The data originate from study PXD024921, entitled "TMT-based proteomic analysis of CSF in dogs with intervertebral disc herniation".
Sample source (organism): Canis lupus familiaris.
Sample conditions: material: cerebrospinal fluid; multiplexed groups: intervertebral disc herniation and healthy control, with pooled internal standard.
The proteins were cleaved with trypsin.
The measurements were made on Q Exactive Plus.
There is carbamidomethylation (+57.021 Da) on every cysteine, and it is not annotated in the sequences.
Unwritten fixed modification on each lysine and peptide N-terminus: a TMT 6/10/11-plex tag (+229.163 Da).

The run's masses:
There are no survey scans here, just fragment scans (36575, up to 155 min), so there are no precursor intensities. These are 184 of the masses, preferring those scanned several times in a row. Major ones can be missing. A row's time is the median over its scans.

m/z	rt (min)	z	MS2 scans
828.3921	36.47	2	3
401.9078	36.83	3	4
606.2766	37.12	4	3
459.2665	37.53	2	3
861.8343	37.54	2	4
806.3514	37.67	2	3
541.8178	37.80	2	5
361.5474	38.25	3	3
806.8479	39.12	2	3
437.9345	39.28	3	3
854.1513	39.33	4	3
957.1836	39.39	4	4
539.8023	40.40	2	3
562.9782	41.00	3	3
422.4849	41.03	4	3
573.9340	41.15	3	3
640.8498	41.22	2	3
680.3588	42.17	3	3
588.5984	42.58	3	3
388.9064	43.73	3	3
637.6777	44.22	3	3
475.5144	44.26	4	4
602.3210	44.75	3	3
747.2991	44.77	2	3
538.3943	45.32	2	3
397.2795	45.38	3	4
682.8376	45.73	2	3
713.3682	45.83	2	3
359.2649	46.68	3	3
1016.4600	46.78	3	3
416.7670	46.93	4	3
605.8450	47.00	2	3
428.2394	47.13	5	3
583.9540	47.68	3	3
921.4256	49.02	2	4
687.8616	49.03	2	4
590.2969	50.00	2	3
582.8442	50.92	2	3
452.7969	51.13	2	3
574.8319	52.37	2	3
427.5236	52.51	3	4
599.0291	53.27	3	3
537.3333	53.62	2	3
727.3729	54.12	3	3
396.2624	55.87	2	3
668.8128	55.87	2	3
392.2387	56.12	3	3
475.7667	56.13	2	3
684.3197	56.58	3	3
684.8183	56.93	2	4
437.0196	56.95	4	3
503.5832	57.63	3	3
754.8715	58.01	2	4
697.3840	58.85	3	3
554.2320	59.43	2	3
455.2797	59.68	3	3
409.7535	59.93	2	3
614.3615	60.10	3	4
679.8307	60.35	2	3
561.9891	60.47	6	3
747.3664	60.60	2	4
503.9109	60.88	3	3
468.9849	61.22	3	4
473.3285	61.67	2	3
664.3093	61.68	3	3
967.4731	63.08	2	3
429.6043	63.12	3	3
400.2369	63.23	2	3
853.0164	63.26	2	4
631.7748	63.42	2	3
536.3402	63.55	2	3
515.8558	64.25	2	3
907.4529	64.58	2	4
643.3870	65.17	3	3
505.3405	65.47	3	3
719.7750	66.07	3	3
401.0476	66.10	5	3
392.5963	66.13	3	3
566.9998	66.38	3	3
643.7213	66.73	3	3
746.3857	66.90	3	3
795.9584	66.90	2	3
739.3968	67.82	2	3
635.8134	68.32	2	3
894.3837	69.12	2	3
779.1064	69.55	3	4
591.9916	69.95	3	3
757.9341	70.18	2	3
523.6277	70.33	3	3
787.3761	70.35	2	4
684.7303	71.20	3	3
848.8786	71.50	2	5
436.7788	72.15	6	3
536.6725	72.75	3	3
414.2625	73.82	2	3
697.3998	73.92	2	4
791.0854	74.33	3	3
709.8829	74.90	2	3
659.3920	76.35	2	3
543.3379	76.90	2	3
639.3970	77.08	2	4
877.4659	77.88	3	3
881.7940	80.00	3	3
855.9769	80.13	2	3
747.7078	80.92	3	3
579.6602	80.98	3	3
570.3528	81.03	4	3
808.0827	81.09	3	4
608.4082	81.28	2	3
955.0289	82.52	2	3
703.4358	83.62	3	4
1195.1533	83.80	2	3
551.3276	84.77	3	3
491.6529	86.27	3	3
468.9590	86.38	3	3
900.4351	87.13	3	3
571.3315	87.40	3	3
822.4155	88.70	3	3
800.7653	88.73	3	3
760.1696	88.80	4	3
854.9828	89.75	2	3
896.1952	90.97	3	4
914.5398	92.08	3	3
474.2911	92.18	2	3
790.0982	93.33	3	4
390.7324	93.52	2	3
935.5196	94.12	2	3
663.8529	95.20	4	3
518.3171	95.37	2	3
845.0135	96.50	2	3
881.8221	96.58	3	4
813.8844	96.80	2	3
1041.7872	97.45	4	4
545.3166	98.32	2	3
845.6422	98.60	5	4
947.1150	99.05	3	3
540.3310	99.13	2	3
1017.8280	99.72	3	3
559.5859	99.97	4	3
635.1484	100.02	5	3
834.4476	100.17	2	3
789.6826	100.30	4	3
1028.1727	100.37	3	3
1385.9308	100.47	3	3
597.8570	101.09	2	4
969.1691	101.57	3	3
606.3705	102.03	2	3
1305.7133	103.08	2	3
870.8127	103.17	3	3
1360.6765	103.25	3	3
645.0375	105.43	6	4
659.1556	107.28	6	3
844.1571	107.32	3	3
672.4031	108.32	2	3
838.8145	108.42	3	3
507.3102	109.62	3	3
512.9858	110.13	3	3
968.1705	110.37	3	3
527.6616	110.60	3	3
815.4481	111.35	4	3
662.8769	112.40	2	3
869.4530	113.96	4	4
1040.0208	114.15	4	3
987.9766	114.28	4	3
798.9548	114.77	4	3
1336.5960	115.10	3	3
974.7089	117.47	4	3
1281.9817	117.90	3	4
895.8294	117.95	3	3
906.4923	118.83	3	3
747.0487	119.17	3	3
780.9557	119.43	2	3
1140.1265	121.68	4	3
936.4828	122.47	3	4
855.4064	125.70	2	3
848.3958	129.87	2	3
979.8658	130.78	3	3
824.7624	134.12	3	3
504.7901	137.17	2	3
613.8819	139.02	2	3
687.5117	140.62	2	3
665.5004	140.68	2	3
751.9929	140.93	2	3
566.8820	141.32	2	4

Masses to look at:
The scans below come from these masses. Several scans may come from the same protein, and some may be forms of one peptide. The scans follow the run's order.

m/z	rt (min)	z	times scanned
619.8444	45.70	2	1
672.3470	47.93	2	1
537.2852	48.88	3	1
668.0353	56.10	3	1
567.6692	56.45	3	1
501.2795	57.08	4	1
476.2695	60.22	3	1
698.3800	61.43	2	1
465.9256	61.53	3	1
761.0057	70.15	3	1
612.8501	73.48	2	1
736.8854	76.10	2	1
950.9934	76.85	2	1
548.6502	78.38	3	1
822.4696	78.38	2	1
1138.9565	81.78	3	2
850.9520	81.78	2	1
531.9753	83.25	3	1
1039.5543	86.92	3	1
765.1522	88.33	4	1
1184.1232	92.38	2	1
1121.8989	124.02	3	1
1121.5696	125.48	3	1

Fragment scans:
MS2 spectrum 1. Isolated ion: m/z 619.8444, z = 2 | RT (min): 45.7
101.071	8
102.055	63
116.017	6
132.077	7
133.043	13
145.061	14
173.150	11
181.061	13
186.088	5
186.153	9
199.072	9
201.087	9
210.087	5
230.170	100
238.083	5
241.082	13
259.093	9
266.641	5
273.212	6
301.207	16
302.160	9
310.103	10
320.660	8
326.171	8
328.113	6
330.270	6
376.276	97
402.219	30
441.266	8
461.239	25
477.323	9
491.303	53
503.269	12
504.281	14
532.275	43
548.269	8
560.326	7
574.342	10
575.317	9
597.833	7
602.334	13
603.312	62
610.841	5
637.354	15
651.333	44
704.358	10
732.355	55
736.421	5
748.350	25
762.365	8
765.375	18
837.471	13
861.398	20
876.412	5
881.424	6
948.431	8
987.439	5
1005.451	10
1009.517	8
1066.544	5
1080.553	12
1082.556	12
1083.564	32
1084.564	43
Ranking:
1. GDTVCTK | 0.99
Interpreted peaks: 133.043 C(cam) immonium | 230.170 whole tag | 376.276 y1 | 402.219 b2 | 477.323 y2 | 503.269 b3 | 574.342 a4 | 602.334 b4 | 610.841 parent-H2O++ | 637.354 y3 | 736.421 y4 | 762.365 b5 | 837.471 y5

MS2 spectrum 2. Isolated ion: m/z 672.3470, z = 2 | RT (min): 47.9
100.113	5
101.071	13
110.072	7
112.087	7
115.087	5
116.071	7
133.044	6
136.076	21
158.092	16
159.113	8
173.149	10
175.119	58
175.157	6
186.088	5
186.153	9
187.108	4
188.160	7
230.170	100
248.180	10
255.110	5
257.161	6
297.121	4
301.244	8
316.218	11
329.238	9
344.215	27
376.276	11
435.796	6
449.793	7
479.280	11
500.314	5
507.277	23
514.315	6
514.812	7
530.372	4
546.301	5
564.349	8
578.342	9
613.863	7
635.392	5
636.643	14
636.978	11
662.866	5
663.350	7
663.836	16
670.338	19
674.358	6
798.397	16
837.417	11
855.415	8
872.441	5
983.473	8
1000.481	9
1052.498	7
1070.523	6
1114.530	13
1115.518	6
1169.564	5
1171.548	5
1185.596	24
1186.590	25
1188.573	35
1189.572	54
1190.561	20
Ranking:
1. NYYQGQSVR | 0.99
Interpreted peaks: 101.071 Q immonium | 112.087 R-NH3 immonium | 136.076 Y immonium | 158.092 y1-NH3 | 175.119 y1 | 230.170 whole tag | 257.161 y2-NH3 | 316.218 a1 | 344.215 b1 | 479.280 a2 | 507.277 b2 | 546.301 y5 | 663.350 parent-H2O++ | 663.836 parent-NH3++ | 670.338 b3 | 674.358 y6 | 798.397 b4 | 837.417 y7 | 855.415 b5 | 983.473 b6 | 1000.481 y8 | 1052.498 b7-H2O | 1070.523 b7 | 1169.564 b8

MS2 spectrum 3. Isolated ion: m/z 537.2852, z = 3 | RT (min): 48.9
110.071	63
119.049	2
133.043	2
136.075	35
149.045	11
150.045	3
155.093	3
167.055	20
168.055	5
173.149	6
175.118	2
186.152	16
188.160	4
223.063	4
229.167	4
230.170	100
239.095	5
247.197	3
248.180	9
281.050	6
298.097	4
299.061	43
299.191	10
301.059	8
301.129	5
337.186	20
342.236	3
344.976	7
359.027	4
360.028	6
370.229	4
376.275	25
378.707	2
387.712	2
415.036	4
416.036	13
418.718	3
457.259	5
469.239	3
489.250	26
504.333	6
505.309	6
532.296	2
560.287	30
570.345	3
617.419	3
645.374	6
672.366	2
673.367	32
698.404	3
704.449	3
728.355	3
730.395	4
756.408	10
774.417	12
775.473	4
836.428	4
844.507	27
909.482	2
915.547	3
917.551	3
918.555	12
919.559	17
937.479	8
Ranking:
1. SGDAITYHCK | 0.99
Interpreted peaks: 110.071 H immonium | 133.043 C(cam) immonium | 136.075 Y immonium | 230.170 whole tag | 337.186 y3++ | 376.275 y1 | 418.718 y4++ | 469.239 y5++ | 489.250 b3 | 560.287 b4 | 645.374 a5 | 673.367 b5 | 756.408 b6-H2O | 774.417 b6 | 836.428 y4 | 909.482 a7 | 937.479 b7

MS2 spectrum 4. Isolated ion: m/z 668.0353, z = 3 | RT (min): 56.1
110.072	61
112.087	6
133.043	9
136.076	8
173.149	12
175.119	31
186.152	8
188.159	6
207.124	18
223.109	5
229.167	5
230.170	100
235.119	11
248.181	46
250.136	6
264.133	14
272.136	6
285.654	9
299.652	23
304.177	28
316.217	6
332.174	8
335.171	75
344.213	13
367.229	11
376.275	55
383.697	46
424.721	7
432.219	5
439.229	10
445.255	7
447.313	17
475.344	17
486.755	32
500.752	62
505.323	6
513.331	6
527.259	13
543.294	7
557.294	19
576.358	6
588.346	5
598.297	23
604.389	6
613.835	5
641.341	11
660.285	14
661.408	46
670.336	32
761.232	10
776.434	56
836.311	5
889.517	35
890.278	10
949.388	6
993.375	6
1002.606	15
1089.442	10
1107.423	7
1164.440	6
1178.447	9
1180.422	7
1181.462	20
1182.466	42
Ranking:
1. HCAAPPHLLN(deam)GEVK | 0.99
Interpreted peaks: 110.072 H immonium | 133.043 C(cam) immonium | 207.124 internal PH-CO | 230.170 whole tag | 235.119 internal PH | 264.133 b2++ | 299.652 b3++ | 332.174 internal PPH | 335.171 b4++ | 367.229 b1 | 376.275 y1 | 383.697 b5++ | 432.219 b6++ | 445.255 internal PPHL | 475.344 y2 | 500.752 b7++ | 527.259 b2 | 557.294 b8++ | 598.297 b3 | 604.389 y3 | 613.835 b9++ | 661.408 y4 | 776.434 y5 | 889.517 y6 | 1002.606 y7

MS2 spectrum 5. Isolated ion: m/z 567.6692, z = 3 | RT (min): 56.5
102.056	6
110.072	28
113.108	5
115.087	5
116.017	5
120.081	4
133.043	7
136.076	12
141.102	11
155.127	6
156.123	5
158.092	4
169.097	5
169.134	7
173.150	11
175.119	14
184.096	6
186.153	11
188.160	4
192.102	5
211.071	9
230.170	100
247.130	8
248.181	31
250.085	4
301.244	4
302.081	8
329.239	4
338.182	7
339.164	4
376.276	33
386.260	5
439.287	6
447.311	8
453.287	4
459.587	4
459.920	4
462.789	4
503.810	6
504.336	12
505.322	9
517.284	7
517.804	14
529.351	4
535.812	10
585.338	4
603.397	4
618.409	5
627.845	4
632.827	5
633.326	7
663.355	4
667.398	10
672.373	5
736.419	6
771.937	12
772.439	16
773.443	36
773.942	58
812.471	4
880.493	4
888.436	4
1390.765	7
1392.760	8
Ranking:
1. GNKFEYGAK | 0.99
Interpreted peaks: 102.056 E immonium | 120.081 F immonium | 136.076 Y immonium | 230.170 whole tag | 376.276 y1 | 447.311 y2 | 453.287 b4++ | 504.336 y3 | 517.804 b5++ | 627.845 b7++ | 663.355 b8++ | 667.398 y4

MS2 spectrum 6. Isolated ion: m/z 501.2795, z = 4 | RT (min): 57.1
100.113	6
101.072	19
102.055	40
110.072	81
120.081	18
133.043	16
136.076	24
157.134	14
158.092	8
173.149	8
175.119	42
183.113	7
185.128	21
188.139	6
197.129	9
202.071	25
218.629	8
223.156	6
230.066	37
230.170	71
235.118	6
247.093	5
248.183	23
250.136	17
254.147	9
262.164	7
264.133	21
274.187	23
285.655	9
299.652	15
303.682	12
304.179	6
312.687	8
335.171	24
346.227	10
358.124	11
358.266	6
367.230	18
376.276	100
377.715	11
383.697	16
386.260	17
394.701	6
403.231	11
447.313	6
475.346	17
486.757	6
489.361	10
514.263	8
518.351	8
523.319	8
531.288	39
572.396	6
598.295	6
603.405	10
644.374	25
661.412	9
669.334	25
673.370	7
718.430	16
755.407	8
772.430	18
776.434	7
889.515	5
The same neutral mass as scan 4, in a different charge state. Recurring here: scan 4's b3++, b4++, b5++, y1, y2, y4, y5 and y6.
Ranking:
1. HCAAPPHLLN(deam)GEVK | 0.98
Interpreted peaks: 102.055 E immonium | 110.072 H immonium | 133.043 C(cam) immonium | 230.170 whole tag | 264.133 b2++ | 299.652 b3++ | 335.171 b4++ | 358.266 y1-H2O | 367.230 b1 | 376.276 y1 | 383.697 b5++ | 475.346 y2 | 598.295 b3 | 661.412 y4 | 669.334 b4 | 673.370 internal PPHLLN(deam) | 776.434 y5 | 889.515 y6

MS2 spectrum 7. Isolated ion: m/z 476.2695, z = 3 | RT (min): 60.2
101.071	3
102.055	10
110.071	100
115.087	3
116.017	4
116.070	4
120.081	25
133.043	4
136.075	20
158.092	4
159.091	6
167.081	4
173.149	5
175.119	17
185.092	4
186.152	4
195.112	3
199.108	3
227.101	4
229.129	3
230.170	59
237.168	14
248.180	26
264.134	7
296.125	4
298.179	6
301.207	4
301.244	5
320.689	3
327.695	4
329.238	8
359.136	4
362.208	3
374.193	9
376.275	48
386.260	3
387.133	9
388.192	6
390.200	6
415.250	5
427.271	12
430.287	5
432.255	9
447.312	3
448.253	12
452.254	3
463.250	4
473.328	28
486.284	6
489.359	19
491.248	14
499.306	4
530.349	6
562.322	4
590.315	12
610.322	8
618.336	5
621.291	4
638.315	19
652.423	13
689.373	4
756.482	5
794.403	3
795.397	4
Ranking:
1. CTFHYLK | 0.99
Interpreted peaks: 110.071 H immonium | 120.081 F immonium | 133.043 C(cam) immonium | 136.075 Y immonium | 230.170 whole tag | 362.208 a1 | 376.275 y1 | 388.192 b4++ | 390.200 b1 | 463.250 a2 | 489.359 y2 | 491.248 b2 | 610.322 a3 | 638.315 b3 | 652.423 y3

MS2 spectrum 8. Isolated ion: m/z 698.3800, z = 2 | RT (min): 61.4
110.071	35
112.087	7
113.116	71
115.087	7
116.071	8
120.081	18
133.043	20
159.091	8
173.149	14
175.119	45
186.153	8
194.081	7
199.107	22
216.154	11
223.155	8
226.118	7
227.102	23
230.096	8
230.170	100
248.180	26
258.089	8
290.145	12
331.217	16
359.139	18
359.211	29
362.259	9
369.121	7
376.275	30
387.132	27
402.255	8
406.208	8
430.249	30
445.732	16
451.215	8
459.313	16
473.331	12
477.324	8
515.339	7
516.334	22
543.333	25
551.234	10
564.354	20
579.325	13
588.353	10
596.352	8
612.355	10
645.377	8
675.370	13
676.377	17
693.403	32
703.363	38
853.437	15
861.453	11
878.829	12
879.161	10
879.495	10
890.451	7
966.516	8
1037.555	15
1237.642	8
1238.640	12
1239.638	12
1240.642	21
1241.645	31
Ranking:
1. EALCPPPNIR | 0.90
Interpreted peaks: 112.087 R-NH3 immonium | 133.043 C(cam) immonium | 175.119 y1 | 230.170 whole tag | 331.217 a1 | 359.211 b1 | 402.255 a2 | 406.208 internal PPPN | 430.249 b2 | 515.339 a3 | 543.333 b3 | 579.325 y5-NH3 | 596.352 y5 | 675.370 a4 | 676.377 y6-NH3 | 693.403 y6 | 703.363 b4 | 853.437 y7 | 966.516 y8 | 1037.555 y9

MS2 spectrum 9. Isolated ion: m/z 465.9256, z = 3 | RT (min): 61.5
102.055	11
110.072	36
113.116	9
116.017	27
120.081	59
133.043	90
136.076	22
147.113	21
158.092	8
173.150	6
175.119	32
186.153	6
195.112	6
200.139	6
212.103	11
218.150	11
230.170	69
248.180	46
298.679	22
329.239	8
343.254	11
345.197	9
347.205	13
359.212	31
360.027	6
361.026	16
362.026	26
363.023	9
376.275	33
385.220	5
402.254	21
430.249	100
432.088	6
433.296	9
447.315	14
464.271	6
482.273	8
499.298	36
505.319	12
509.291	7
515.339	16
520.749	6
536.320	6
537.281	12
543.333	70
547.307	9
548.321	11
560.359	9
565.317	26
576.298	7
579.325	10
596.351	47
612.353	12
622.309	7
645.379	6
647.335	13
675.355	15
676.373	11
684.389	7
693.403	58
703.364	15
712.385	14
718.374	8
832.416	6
The same neutral mass as scan 8, in a different charge state and at about the same time. Shared peaks include that scan's b1, b2, b3, b4, y1, y5 and y6.
Ranking:
1. EALCPPPNIR | 0.99
Interpreted peaks: 102.055 E immonium | 133.043 C(cam) immonium | 158.092 y1-NH3 | 175.119 y1 | 230.170 whole tag | 298.679 y5++ | 347.205 y6++ | 359.212 b1 | 385.220 y3-NH3 | 402.254 a2 | 430.249 b2 | 482.273 y4-NH3 | 499.298 y4 | 515.339 a3 | 543.333 b3 | 579.325 y5-NH3 | 596.351 y5 | 676.373 y6-NH3 | 693.403 y6 | 703.364 b4

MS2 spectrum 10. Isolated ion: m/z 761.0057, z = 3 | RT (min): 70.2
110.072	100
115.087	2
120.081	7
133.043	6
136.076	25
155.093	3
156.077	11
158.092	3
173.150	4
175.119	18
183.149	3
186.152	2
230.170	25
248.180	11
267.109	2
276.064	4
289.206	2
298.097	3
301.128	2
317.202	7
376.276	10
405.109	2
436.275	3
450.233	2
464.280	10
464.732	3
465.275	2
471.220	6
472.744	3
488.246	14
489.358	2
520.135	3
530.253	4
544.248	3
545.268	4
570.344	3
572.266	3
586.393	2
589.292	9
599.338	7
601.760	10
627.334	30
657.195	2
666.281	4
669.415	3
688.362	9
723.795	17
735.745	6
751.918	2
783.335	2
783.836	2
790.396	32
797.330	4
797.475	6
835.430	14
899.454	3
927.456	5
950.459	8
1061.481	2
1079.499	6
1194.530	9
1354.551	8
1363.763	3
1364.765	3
Ranking:
1. SFYYHCDEDFVTPSER | 0.99
Interpreted peaks: 110.072 H immonium | 120.081 F immonium | 133.043 C(cam) immonium | 136.076 Y immonium | 158.092 y1-NH3 | 175.119 y1 | 230.170 whole tag | 276.064 internal CD | 289.206 a1 | 298.097 internal HC | 301.128 internal YH | 317.202 b1 | 405.109 internal CDE | 436.275 a2 | 471.220 y4-NH3 | 488.246 y4 | 520.135 internal CDED | 544.248 b6++ | 572.266 y5-NH3 | 589.292 y5 | 599.338 a3 | 601.760 b7++ | 627.334 b3 | 666.281 b8++ | 688.362 y6 | 723.795 b9++ | 790.396 b4 | 797.330 b10++ | 835.430 y7 | 927.456 b5 | 950.459 y8 | 1061.481 y9-H2O | 1079.499 y9 | 1194.530 y10 | 1354.551 y11

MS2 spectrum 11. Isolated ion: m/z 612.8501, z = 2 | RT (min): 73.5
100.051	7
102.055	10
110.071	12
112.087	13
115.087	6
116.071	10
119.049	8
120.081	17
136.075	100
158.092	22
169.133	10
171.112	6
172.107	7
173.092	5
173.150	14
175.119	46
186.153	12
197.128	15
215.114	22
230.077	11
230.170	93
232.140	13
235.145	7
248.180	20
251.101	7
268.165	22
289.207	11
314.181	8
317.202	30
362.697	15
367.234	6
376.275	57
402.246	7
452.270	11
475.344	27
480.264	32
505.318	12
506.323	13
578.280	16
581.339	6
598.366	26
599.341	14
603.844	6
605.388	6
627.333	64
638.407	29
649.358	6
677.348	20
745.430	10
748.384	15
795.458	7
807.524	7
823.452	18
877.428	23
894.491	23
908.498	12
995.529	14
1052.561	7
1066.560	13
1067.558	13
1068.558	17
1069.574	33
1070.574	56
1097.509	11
Ranking:
1. SYFPVAVGR | 0.99
Interpreted peaks: 112.087 R-NH3 immonium | 120.081 F immonium | 136.075 Y immonium | 158.092 y1-NH3 | 169.133 internal PV-CO | 171.112 internal VA | 175.119 y1 | 197.128 internal PV | 215.114 y2-NH3 | 230.170 whole tag | 232.140 y2 | 268.165 internal PVA | 289.207 a1 | 314.181 y3-NH3 | 317.202 b1 | 367.234 internal PVAV | 402.246 y4 | 452.270 a2 | 480.264 b2 | 581.339 y6-NH3 | 598.366 y6 | 599.341 a3 | 603.844 parent-H2O++ | 627.333 b3 | 745.430 y7 | 795.458 a5 | 823.452 b5 | 894.491 b6 | 908.498 y8
Probably mixed in: SCTVAEYGVYVK/3 at m/z 612.00, with 376.275 y1 | 475.344 y2 | 578.280 b3 | 638.407 y3 | 677.348 b4 | 748.384 b5 | 877.428 b6 | 1097.509 b8

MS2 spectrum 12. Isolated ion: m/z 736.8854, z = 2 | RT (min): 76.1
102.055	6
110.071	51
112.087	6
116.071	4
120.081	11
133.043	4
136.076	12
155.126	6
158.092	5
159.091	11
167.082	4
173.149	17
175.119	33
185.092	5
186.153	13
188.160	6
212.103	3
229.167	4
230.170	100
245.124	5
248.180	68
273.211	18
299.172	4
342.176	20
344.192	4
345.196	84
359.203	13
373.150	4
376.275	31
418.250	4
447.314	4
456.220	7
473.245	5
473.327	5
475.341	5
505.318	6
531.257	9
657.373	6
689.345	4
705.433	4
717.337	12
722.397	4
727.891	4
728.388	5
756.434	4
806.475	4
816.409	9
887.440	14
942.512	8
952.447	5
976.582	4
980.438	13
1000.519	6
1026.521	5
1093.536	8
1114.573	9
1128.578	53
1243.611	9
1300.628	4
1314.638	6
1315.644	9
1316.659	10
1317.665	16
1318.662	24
Ranking:
1. N(deam)GEWVALNPSR | 0.99
Interpreted peaks: 102.055 E immonium | 112.087 R-NH3 immonium | 158.092 y1-NH3 | 159.091 W immonium | 175.119 y1 | 230.170 whole tag | 245.124 y2-NH3 | 299.172 internal ALN | 342.176 y3-NH3 | 345.196 b1 | 359.203 y3 | 373.150 internal GEW | 456.220 y4-NH3 | 473.245 y4 | 531.257 b3 | 657.373 y6 | 689.345 a4 | 717.337 b4 | 756.434 y7 | 816.409 b5 | 887.440 b6 | 942.512 y8 | 1000.519 b7 | 1114.573 b8 | 1128.578 y10

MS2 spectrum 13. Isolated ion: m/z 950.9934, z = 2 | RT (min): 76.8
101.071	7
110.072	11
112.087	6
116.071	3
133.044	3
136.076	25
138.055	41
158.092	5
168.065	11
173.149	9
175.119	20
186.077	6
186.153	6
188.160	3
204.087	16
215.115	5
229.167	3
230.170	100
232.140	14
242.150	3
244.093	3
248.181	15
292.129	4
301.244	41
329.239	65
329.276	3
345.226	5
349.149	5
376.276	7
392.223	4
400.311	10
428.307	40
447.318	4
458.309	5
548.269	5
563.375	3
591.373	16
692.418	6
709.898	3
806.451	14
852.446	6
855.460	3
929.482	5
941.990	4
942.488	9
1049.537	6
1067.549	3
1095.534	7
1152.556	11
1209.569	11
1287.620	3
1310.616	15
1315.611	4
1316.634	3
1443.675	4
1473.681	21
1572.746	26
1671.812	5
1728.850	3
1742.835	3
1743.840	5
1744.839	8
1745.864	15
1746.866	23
Ranking:
1. VVYTCNEGYQLIGR | 0.99
Interpreted peaks: 101.071 Q immonium | 112.087 R-NH3 immonium | 133.044 C(cam) immonium | 136.076 Y immonium | 158.092 y1-NH3 | 175.119 y1 | 215.115 y2-NH3 | 230.170 whole tag | 232.140 y2 | 242.150 internal QL | 244.093 internal NE | 292.129 internal YQ | 301.244 a1 | 329.239 b1 | 345.226 y3 | 349.149 internal GYQ | 400.311 a2 | 428.307 b2 | 458.309 y4 | 563.375 a3 | 591.373 b3 | 692.418 b4 | 806.451 y7 | 852.446 b5 | 941.990 parent-H2O++ | 942.488 parent-NH3++ | 1049.537 y9 | 1095.534 b7 | 1152.556 b8 | 1209.569 y10 | 1287.620 a9 | 1310.616 y11 | 1315.611 b9 | 1443.675 b10 | 1473.681 y12 | 1572.746 y13

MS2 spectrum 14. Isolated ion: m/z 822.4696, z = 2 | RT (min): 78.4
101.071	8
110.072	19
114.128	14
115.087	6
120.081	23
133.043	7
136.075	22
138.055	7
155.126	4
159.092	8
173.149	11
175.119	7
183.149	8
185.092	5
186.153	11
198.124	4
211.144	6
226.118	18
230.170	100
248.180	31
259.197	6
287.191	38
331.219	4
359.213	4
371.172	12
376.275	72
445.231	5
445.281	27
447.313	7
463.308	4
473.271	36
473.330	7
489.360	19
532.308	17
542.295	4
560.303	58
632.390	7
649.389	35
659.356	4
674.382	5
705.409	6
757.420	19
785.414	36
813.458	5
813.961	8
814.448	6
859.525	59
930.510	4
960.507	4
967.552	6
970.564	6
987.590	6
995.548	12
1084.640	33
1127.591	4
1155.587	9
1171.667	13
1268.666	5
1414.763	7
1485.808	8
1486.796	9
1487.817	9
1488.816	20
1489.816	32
Ranking:
1. GWSPQPICIK | 0.99
Interpreted peaks: 101.071 Q immonium | 133.043 C(cam) immonium | 159.092 W immonium | 183.149 internal PI-CO | 185.092 internal SP | 198.124 internal PQ-CO | 211.144 internal PI | 226.118 internal PQ | 230.170 whole tag | 259.197 a1 | 287.191 b1 | 371.172 internal WSP | 376.275 y1 | 445.281 a2 | 473.271 b2 | 489.360 y2 | 532.308 a3 | 542.295 b3-H2O | 560.303 b3 | 649.389 y3 | 757.420 a5 | 785.414 b5 | 813.458 parent-H2O++ | 813.961 parent-NH3++ | 859.525 y5 | 967.552 a7 | 970.564 y6-NH3 | 987.590 y6 | 995.548 b7 | 1084.640 y7 | 1127.591 a8 | 1155.587 b8 | 1171.667 y8 | 1268.666 b9

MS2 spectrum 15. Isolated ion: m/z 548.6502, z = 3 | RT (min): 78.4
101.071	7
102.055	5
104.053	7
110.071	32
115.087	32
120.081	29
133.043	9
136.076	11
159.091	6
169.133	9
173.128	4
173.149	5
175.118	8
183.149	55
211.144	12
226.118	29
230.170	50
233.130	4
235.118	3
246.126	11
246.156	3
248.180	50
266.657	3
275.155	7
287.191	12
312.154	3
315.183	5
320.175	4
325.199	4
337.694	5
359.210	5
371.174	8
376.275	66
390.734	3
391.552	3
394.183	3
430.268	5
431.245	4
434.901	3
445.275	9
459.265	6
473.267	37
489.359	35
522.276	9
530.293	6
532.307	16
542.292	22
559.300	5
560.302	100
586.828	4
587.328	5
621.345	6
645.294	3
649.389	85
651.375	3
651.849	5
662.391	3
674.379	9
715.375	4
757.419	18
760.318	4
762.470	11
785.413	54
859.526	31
The same neutral mass as scan 14, at another charge and at about the same time. Shared peaks include scan 14's b1, b2, b3, b5, y1, y2, y3 and y5.
Ranking:
1. GWSPQPICIK | 0.99
Interpreted peaks: 101.071 Q immonium | 133.043 C(cam) immonium | 159.091 W immonium | 183.149 internal PI-CO | 211.144 internal PI | 226.118 internal PQ | 230.170 whole tag | 287.191 b1 | 325.199 y3++ | 371.174 internal PIC | 376.275 y1 | 430.268 y5++ | 445.275 a2 | 473.267 b2 | 489.359 y2 | 532.307 a3 | 542.292 b3-H2O | 560.302 b3 | 649.389 y3 | 757.419 a5 | 762.470 y4 | 785.413 b5 | 859.526 y5

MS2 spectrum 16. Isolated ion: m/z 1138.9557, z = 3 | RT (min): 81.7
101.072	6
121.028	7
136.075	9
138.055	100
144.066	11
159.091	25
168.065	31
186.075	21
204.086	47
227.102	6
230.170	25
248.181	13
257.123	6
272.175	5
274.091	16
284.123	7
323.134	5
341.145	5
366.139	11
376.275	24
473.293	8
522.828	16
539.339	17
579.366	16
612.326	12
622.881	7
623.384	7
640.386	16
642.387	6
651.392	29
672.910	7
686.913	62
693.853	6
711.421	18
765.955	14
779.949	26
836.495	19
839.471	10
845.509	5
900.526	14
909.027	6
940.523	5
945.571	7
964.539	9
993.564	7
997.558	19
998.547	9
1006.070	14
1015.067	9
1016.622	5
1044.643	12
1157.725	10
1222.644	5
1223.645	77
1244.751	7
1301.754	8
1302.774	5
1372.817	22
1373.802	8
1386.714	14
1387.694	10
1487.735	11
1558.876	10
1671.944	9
Ranking:
1. KETQVLSGAWLQQTYPEGTQATYK | 0.99
Interpreted peaks: 101.072 Q immonium | 136.075 Y immonium | 159.091 W immonium | 227.102 internal PE | 230.170 whole tag | 257.123 internal QQ | 284.123 internal PEG | 376.275 y1 | 473.293 b4++ | 522.828 b5++ | 539.339 y2 | 579.366 b6++ | 612.326 y9++ | 622.881 b7++ | 623.384 b7++ 13C | 640.386 y3 | 642.387 b8-H2O++ | 651.392 b8++ | 686.913 b9++ | 693.853 y10++ | 711.421 y4 | 779.949 b10++ | 836.495 b11++ | 839.471 y5 | 900.526 b12++ | 940.523 y6 | 945.571 b4 | 964.539 b13++ | 997.558 y7 | 1006.070 b14-H2O++ | 1015.067 b14++ | 1044.643 b5 | 1157.725 b6 | 1223.645 y9 | 1244.751 b7 | 1372.817 b9 | 1386.714 y10 | 1487.735 y11 | 1558.876 b10

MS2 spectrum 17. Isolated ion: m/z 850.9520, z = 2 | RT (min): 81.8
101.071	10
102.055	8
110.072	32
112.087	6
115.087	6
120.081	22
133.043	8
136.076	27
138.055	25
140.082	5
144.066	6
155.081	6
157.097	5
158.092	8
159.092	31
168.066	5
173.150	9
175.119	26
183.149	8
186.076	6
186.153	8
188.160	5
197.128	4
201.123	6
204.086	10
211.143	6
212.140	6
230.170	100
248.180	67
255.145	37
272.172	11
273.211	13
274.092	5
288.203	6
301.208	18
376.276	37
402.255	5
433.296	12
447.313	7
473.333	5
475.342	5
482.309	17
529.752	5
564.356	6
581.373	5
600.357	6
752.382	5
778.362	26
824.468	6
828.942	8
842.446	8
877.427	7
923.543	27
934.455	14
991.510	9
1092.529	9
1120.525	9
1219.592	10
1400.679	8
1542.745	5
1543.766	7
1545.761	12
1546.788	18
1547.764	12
Ranking:
1. ATCTDVGWVPLPR | 0.99
Interpreted peaks: 112.087 R-NH3 immonium | 133.043 C(cam) immonium | 158.092 y1-NH3 | 159.092 W immonium | 175.119 y1 | 230.170 whole tag | 255.145 y2-NH3 | 272.172 y2 | 273.211 a1 | 301.208 b1 | 402.255 b2 | 482.309 y4 | 564.356 y5-NH3 | 581.373 y5 | 778.362 b5 | 824.468 y7 | 842.446 parent-NH3++ | 877.427 b6 | 923.543 y8 | 934.455 b7 | 1092.529 a8 | 1120.525 b8 | 1219.592 b9 | 1400.679 y12

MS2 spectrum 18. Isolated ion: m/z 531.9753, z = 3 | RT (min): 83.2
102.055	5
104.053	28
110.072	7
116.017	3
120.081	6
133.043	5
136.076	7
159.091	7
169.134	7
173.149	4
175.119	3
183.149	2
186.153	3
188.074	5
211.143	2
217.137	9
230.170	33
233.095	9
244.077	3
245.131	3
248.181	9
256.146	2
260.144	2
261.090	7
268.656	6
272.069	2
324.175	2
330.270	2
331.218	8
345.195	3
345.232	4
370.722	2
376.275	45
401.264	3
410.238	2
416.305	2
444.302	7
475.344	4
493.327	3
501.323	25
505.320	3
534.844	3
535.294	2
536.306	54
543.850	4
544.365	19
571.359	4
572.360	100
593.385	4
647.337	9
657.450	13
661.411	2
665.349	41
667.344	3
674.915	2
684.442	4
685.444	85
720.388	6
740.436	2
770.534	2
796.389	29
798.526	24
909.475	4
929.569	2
Ranking:
1. TLGAIIMECK | 0.99
Interpreted peaks: 102.055 E immonium | 104.053 M immonium | 133.043 C(cam) immonium | 217.137 internal IM-CO | 230.170 whole tag | 233.095 internal ME-CO | 245.131 internal IM | 260.144 y2-NH3++ | 261.090 internal ME | 268.656 y2++ | 324.175 y3-H2O++ | 331.218 b1 | 376.275 y1 | 416.305 a2 | 444.302 b2 | 501.323 b3 | 536.306 y2 | 544.365 a4 | 572.360 b4 | 647.337 y3-H2O | 657.450 a5 | 665.349 y3 | 685.444 b5 | 770.534 a6 | 796.389 y4 | 798.526 b6 | 909.475 y5 | 929.569 b7

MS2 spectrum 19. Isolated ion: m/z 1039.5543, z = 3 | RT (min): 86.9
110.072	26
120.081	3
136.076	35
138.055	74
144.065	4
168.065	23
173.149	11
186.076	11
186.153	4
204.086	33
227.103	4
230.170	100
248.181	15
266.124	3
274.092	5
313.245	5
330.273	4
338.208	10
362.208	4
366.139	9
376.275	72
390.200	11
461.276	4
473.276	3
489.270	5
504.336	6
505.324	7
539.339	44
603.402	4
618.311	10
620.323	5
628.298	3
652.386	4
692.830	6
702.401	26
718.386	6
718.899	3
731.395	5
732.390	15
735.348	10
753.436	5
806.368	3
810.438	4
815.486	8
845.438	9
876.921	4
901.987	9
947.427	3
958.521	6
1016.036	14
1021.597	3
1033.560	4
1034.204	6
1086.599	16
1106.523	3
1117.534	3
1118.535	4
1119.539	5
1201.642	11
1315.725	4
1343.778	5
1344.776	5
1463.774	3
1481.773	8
Ranking:
1. CVEISCQKPEIIN(deam)GYLTFEK | 0.99
Interpreted peaks: 120.081 F immonium | 136.076 Y immonium | 230.170 whole tag | 362.208 a1 | 376.275 y1 | 390.200 b1 | 461.276 a2 | 489.270 b2 | 505.324 y2 | 618.311 b3 | 652.386 y3 | 731.395 b4 | 732.390 b8++ | 753.436 y4 | 845.438 b10++ | 901.987 b11++ | 958.521 b12++ | 1016.036 b13++ | 1033.560 parent-H2O+++ | 1086.599 y7 | 1106.523 b7 | 1201.642 y8 | 1463.774 b8

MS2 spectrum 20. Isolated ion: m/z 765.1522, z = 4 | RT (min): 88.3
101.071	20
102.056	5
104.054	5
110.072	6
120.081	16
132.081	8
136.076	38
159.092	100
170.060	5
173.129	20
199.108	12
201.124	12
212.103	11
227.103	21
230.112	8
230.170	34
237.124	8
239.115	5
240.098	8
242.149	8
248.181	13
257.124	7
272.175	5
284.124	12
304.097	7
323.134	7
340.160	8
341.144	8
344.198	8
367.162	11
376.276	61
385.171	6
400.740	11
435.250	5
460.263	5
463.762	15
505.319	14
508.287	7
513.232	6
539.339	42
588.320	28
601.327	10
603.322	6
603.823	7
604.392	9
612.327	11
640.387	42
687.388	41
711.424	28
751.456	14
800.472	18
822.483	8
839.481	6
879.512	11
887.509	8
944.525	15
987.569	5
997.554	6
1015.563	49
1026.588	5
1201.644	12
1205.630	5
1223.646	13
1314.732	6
Against scan 16, the neutral mass is about 357.27 Da lighter. Shared peaks include that scan's y1, y2, y3, y4, y5, y7, y9 and y9++. Moved by the same mass: that scan's b4 to 588.320 (b3 here), b5 to 687.388 (b4 here), b6 to 800.472 (b5 here), b9 to 1015.563 (b8 here).
Ranking:
1. ETQVLSGAWLQQTYPEGTQATYK | 0.99
Interpreted peaks: 101.071 Q immonium | 102.056 E immonium | 136.076 Y immonium | 159.092 W immonium | 173.129 internal LS-CO | 199.108 internal PE-CO | 201.124 internal LS | 212.103 internal TQ-H2O | 227.103 internal PE | 230.112 internal TQ | 230.170 whole tag | 242.149 internal LQ | 257.124 internal QQ | 284.124 internal PEG | 376.276 y1 | 385.171 internal PEGT | 460.263 b2 | 513.232 internal PEGTQ | 539.339 y2 | 588.320 b3 | 603.322 y9-H2O++ | 603.823 y9-H2O++ 13C | 612.327 y9++ | 640.387 y3 | 687.388 b4 | 711.424 y4 | 800.472 b5 | 839.481 y5 | 887.509 b6 | 944.525 b7 | 987.569 a8 | 997.554 y7 | 1015.563 b8 | 1201.644 b9 | 1205.630 y9-H2O | 1223.646 y9 | 1314.732 b10

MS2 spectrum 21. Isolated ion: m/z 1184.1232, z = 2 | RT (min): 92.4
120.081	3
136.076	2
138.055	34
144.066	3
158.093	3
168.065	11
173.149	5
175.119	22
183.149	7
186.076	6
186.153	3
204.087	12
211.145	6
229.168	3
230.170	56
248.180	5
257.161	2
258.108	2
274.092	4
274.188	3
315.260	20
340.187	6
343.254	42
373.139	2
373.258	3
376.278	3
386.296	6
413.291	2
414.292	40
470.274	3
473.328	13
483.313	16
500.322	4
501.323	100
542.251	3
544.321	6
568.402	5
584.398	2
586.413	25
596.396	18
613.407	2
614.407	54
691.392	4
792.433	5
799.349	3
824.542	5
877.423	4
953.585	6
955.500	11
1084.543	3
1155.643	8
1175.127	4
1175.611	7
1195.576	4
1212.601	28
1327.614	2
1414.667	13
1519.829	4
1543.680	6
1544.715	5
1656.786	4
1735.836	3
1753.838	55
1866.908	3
Ranking:
1. LASIPLESDQEYTFGNVVR | 0.99
Interpreted peaks: 120.081 F immonium | 136.076 Y immonium | 158.093 y1-NH3 | 175.119 y1 | 183.149 internal IP-CO | 211.145 internal IP | 230.170 whole tag | 257.161 y2-NH3 | 258.108 internal QE | 274.188 y2 | 315.260 a1 | 340.187 internal PLE | 343.254 b1 | 373.258 y3 | 386.296 a2 | 414.292 b2 | 470.274 y4-NH3 | 473.328 a3 | 483.313 b3-H2O | 501.323 b3 | 544.321 y5 | 586.413 a4 | 596.396 b4-H2O | 614.407 b4 | 691.392 y6 | 792.433 y7 | 824.542 b6 | 877.423 y15++ | 953.585 b7 | 955.500 y8 | 1084.543 y9 | 1155.643 b9 | 1175.127 parent-H2O++ | 1175.611 parent-NH3++ | 1195.576 y10-NH3 | 1212.601 y10 | 1414.667 y12 | 1656.786 y14 | 1735.836 y15-H2O | 1753.838 y15 | 1866.908 y16

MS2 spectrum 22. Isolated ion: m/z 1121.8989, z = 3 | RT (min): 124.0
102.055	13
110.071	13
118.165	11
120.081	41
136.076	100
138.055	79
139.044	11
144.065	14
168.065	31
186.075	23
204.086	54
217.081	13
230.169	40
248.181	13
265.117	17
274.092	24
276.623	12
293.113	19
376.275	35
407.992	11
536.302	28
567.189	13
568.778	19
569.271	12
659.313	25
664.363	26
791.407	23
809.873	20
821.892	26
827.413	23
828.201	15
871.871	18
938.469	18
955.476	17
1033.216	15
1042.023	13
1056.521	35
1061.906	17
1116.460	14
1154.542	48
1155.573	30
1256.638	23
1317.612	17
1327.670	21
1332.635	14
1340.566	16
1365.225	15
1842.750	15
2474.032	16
Ranking:
1. IEN(deam)GFFSEYELTYVLATVTQYQCK via the M+1 peak | 0.90
Interpreted peaks: 102.055 E immonium | 120.081 F immonium | 136.076 Y immonium | 230.169 whole tag | 376.275 y1 | 536.302 y2 | 664.363 y3 | 791.407 b5 | 827.413 y4 | 938.469 b6 | 955.476 y5 | 1056.521 y6 | 1154.542 b8 | 1155.573 y7 | 1256.638 y8 | 1317.612 b9 | 1327.670 y9

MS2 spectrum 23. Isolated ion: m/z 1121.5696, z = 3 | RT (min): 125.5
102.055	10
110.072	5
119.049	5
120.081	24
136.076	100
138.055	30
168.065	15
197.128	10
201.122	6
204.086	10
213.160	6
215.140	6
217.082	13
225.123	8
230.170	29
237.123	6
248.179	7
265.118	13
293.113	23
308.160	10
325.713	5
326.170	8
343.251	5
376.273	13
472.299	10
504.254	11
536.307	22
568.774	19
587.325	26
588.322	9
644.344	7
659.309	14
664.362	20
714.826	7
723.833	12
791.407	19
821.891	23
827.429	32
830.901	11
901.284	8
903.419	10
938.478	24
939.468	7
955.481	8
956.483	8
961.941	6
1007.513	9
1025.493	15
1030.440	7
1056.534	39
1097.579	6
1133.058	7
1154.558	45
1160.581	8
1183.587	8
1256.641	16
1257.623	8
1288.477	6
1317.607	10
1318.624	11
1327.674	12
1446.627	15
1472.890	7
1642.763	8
Ranking:
1. IEN(deam)GFFSEYELTYVLATVTQYQCK | 0.99
Interpreted peaks: 102.055 E immonium | 120.081 F immonium | 136.076 Y immonium | 197.128 internal LT-H2O | 201.122 internal TV | 213.160 internal VL | 215.140 internal LT | 217.082 internal SE | 230.170 whole tag | 237.123 internal TY-CO | 265.118 internal TY | 293.113 internal EY | 343.251 b1 | 376.273 y1 | 472.299 b2 | 536.307 y2 | 587.325 b3 | 644.344 b4 | 664.362 y3 | 791.407 b5 | 827.429 y4 | 938.478 b6 | 955.481 y5 | 956.483 y5 13C | 1007.513 b7-H2O | 1056.534 y6 | 1154.558 b8 | 1160.581 y17-H2O++ | 1256.641 y8 | 1317.607 b9 | 1327.674 y9 | 1642.763 b12-H2O

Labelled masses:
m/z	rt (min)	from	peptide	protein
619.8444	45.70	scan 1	GDTVCTK	CFH
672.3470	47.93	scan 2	NYYQGQSVR	CFH
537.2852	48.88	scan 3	SGDAITYHCK	CFH
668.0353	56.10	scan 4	HCAAPPHLLN(deam)GEVK	CFH
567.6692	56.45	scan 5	GNKFEYGAK	CFH
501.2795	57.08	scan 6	HCAAPPHLLN(deam)GEVK	CFH
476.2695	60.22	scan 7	CTFHYLK	CFH
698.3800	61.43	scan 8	EALCPPPNIR	CFH
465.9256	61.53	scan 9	EALCPPPNIR	CFH
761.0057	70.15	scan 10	SFYYHCDEDFVTPSER	CFH
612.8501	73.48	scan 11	SYFPVAVGR	CFH
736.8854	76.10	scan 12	N(deam)GEWVALNPSR	CFH
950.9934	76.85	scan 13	VVYTCNEGYQLIGR	CFH
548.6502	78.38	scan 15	GWSPQPICIK	CFH
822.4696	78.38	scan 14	GWSPQPICIK	CFH
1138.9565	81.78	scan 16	KETQVLSGAWLQQTYPEGTQATYK	CFH
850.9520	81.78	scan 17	ATCTDVGWVPLPR	CFH
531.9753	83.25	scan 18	TLGAIIMECK	CFH
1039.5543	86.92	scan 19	CVEISCQKPEIIN(deam)GYLTFEK	CFH
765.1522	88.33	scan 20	ETQVLSGAWLQQTYPEGTQATYK	CFH
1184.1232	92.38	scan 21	LASIPLESDQEYTFGNVVR	CFH
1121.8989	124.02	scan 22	IEN(deam)GFFSEYELTYVLATVTQYQCK via the M+1 peak	CFH
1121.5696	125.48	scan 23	IEN(deam)GFFSEYELTYVLATVTQYQCK	CFH

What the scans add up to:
- Scans 1, 2, 3, 4, 5, 6, 7, 8, 9, 10, 11, 12, 13, 14, 15, 16, 17, 18, 19, 20, 21, 22 and 23: 19 peptides of Complement factor H (CFH, A0A8C0S2A6). These scans cover residues 28-51, 58-78, 101-123, 157-175, 205-224, 247-253, 264-273, 286-295, 307-319, 341-365, 387-393, 402-410, 452-475, 495-504 and 625-638 of its 1233 residues.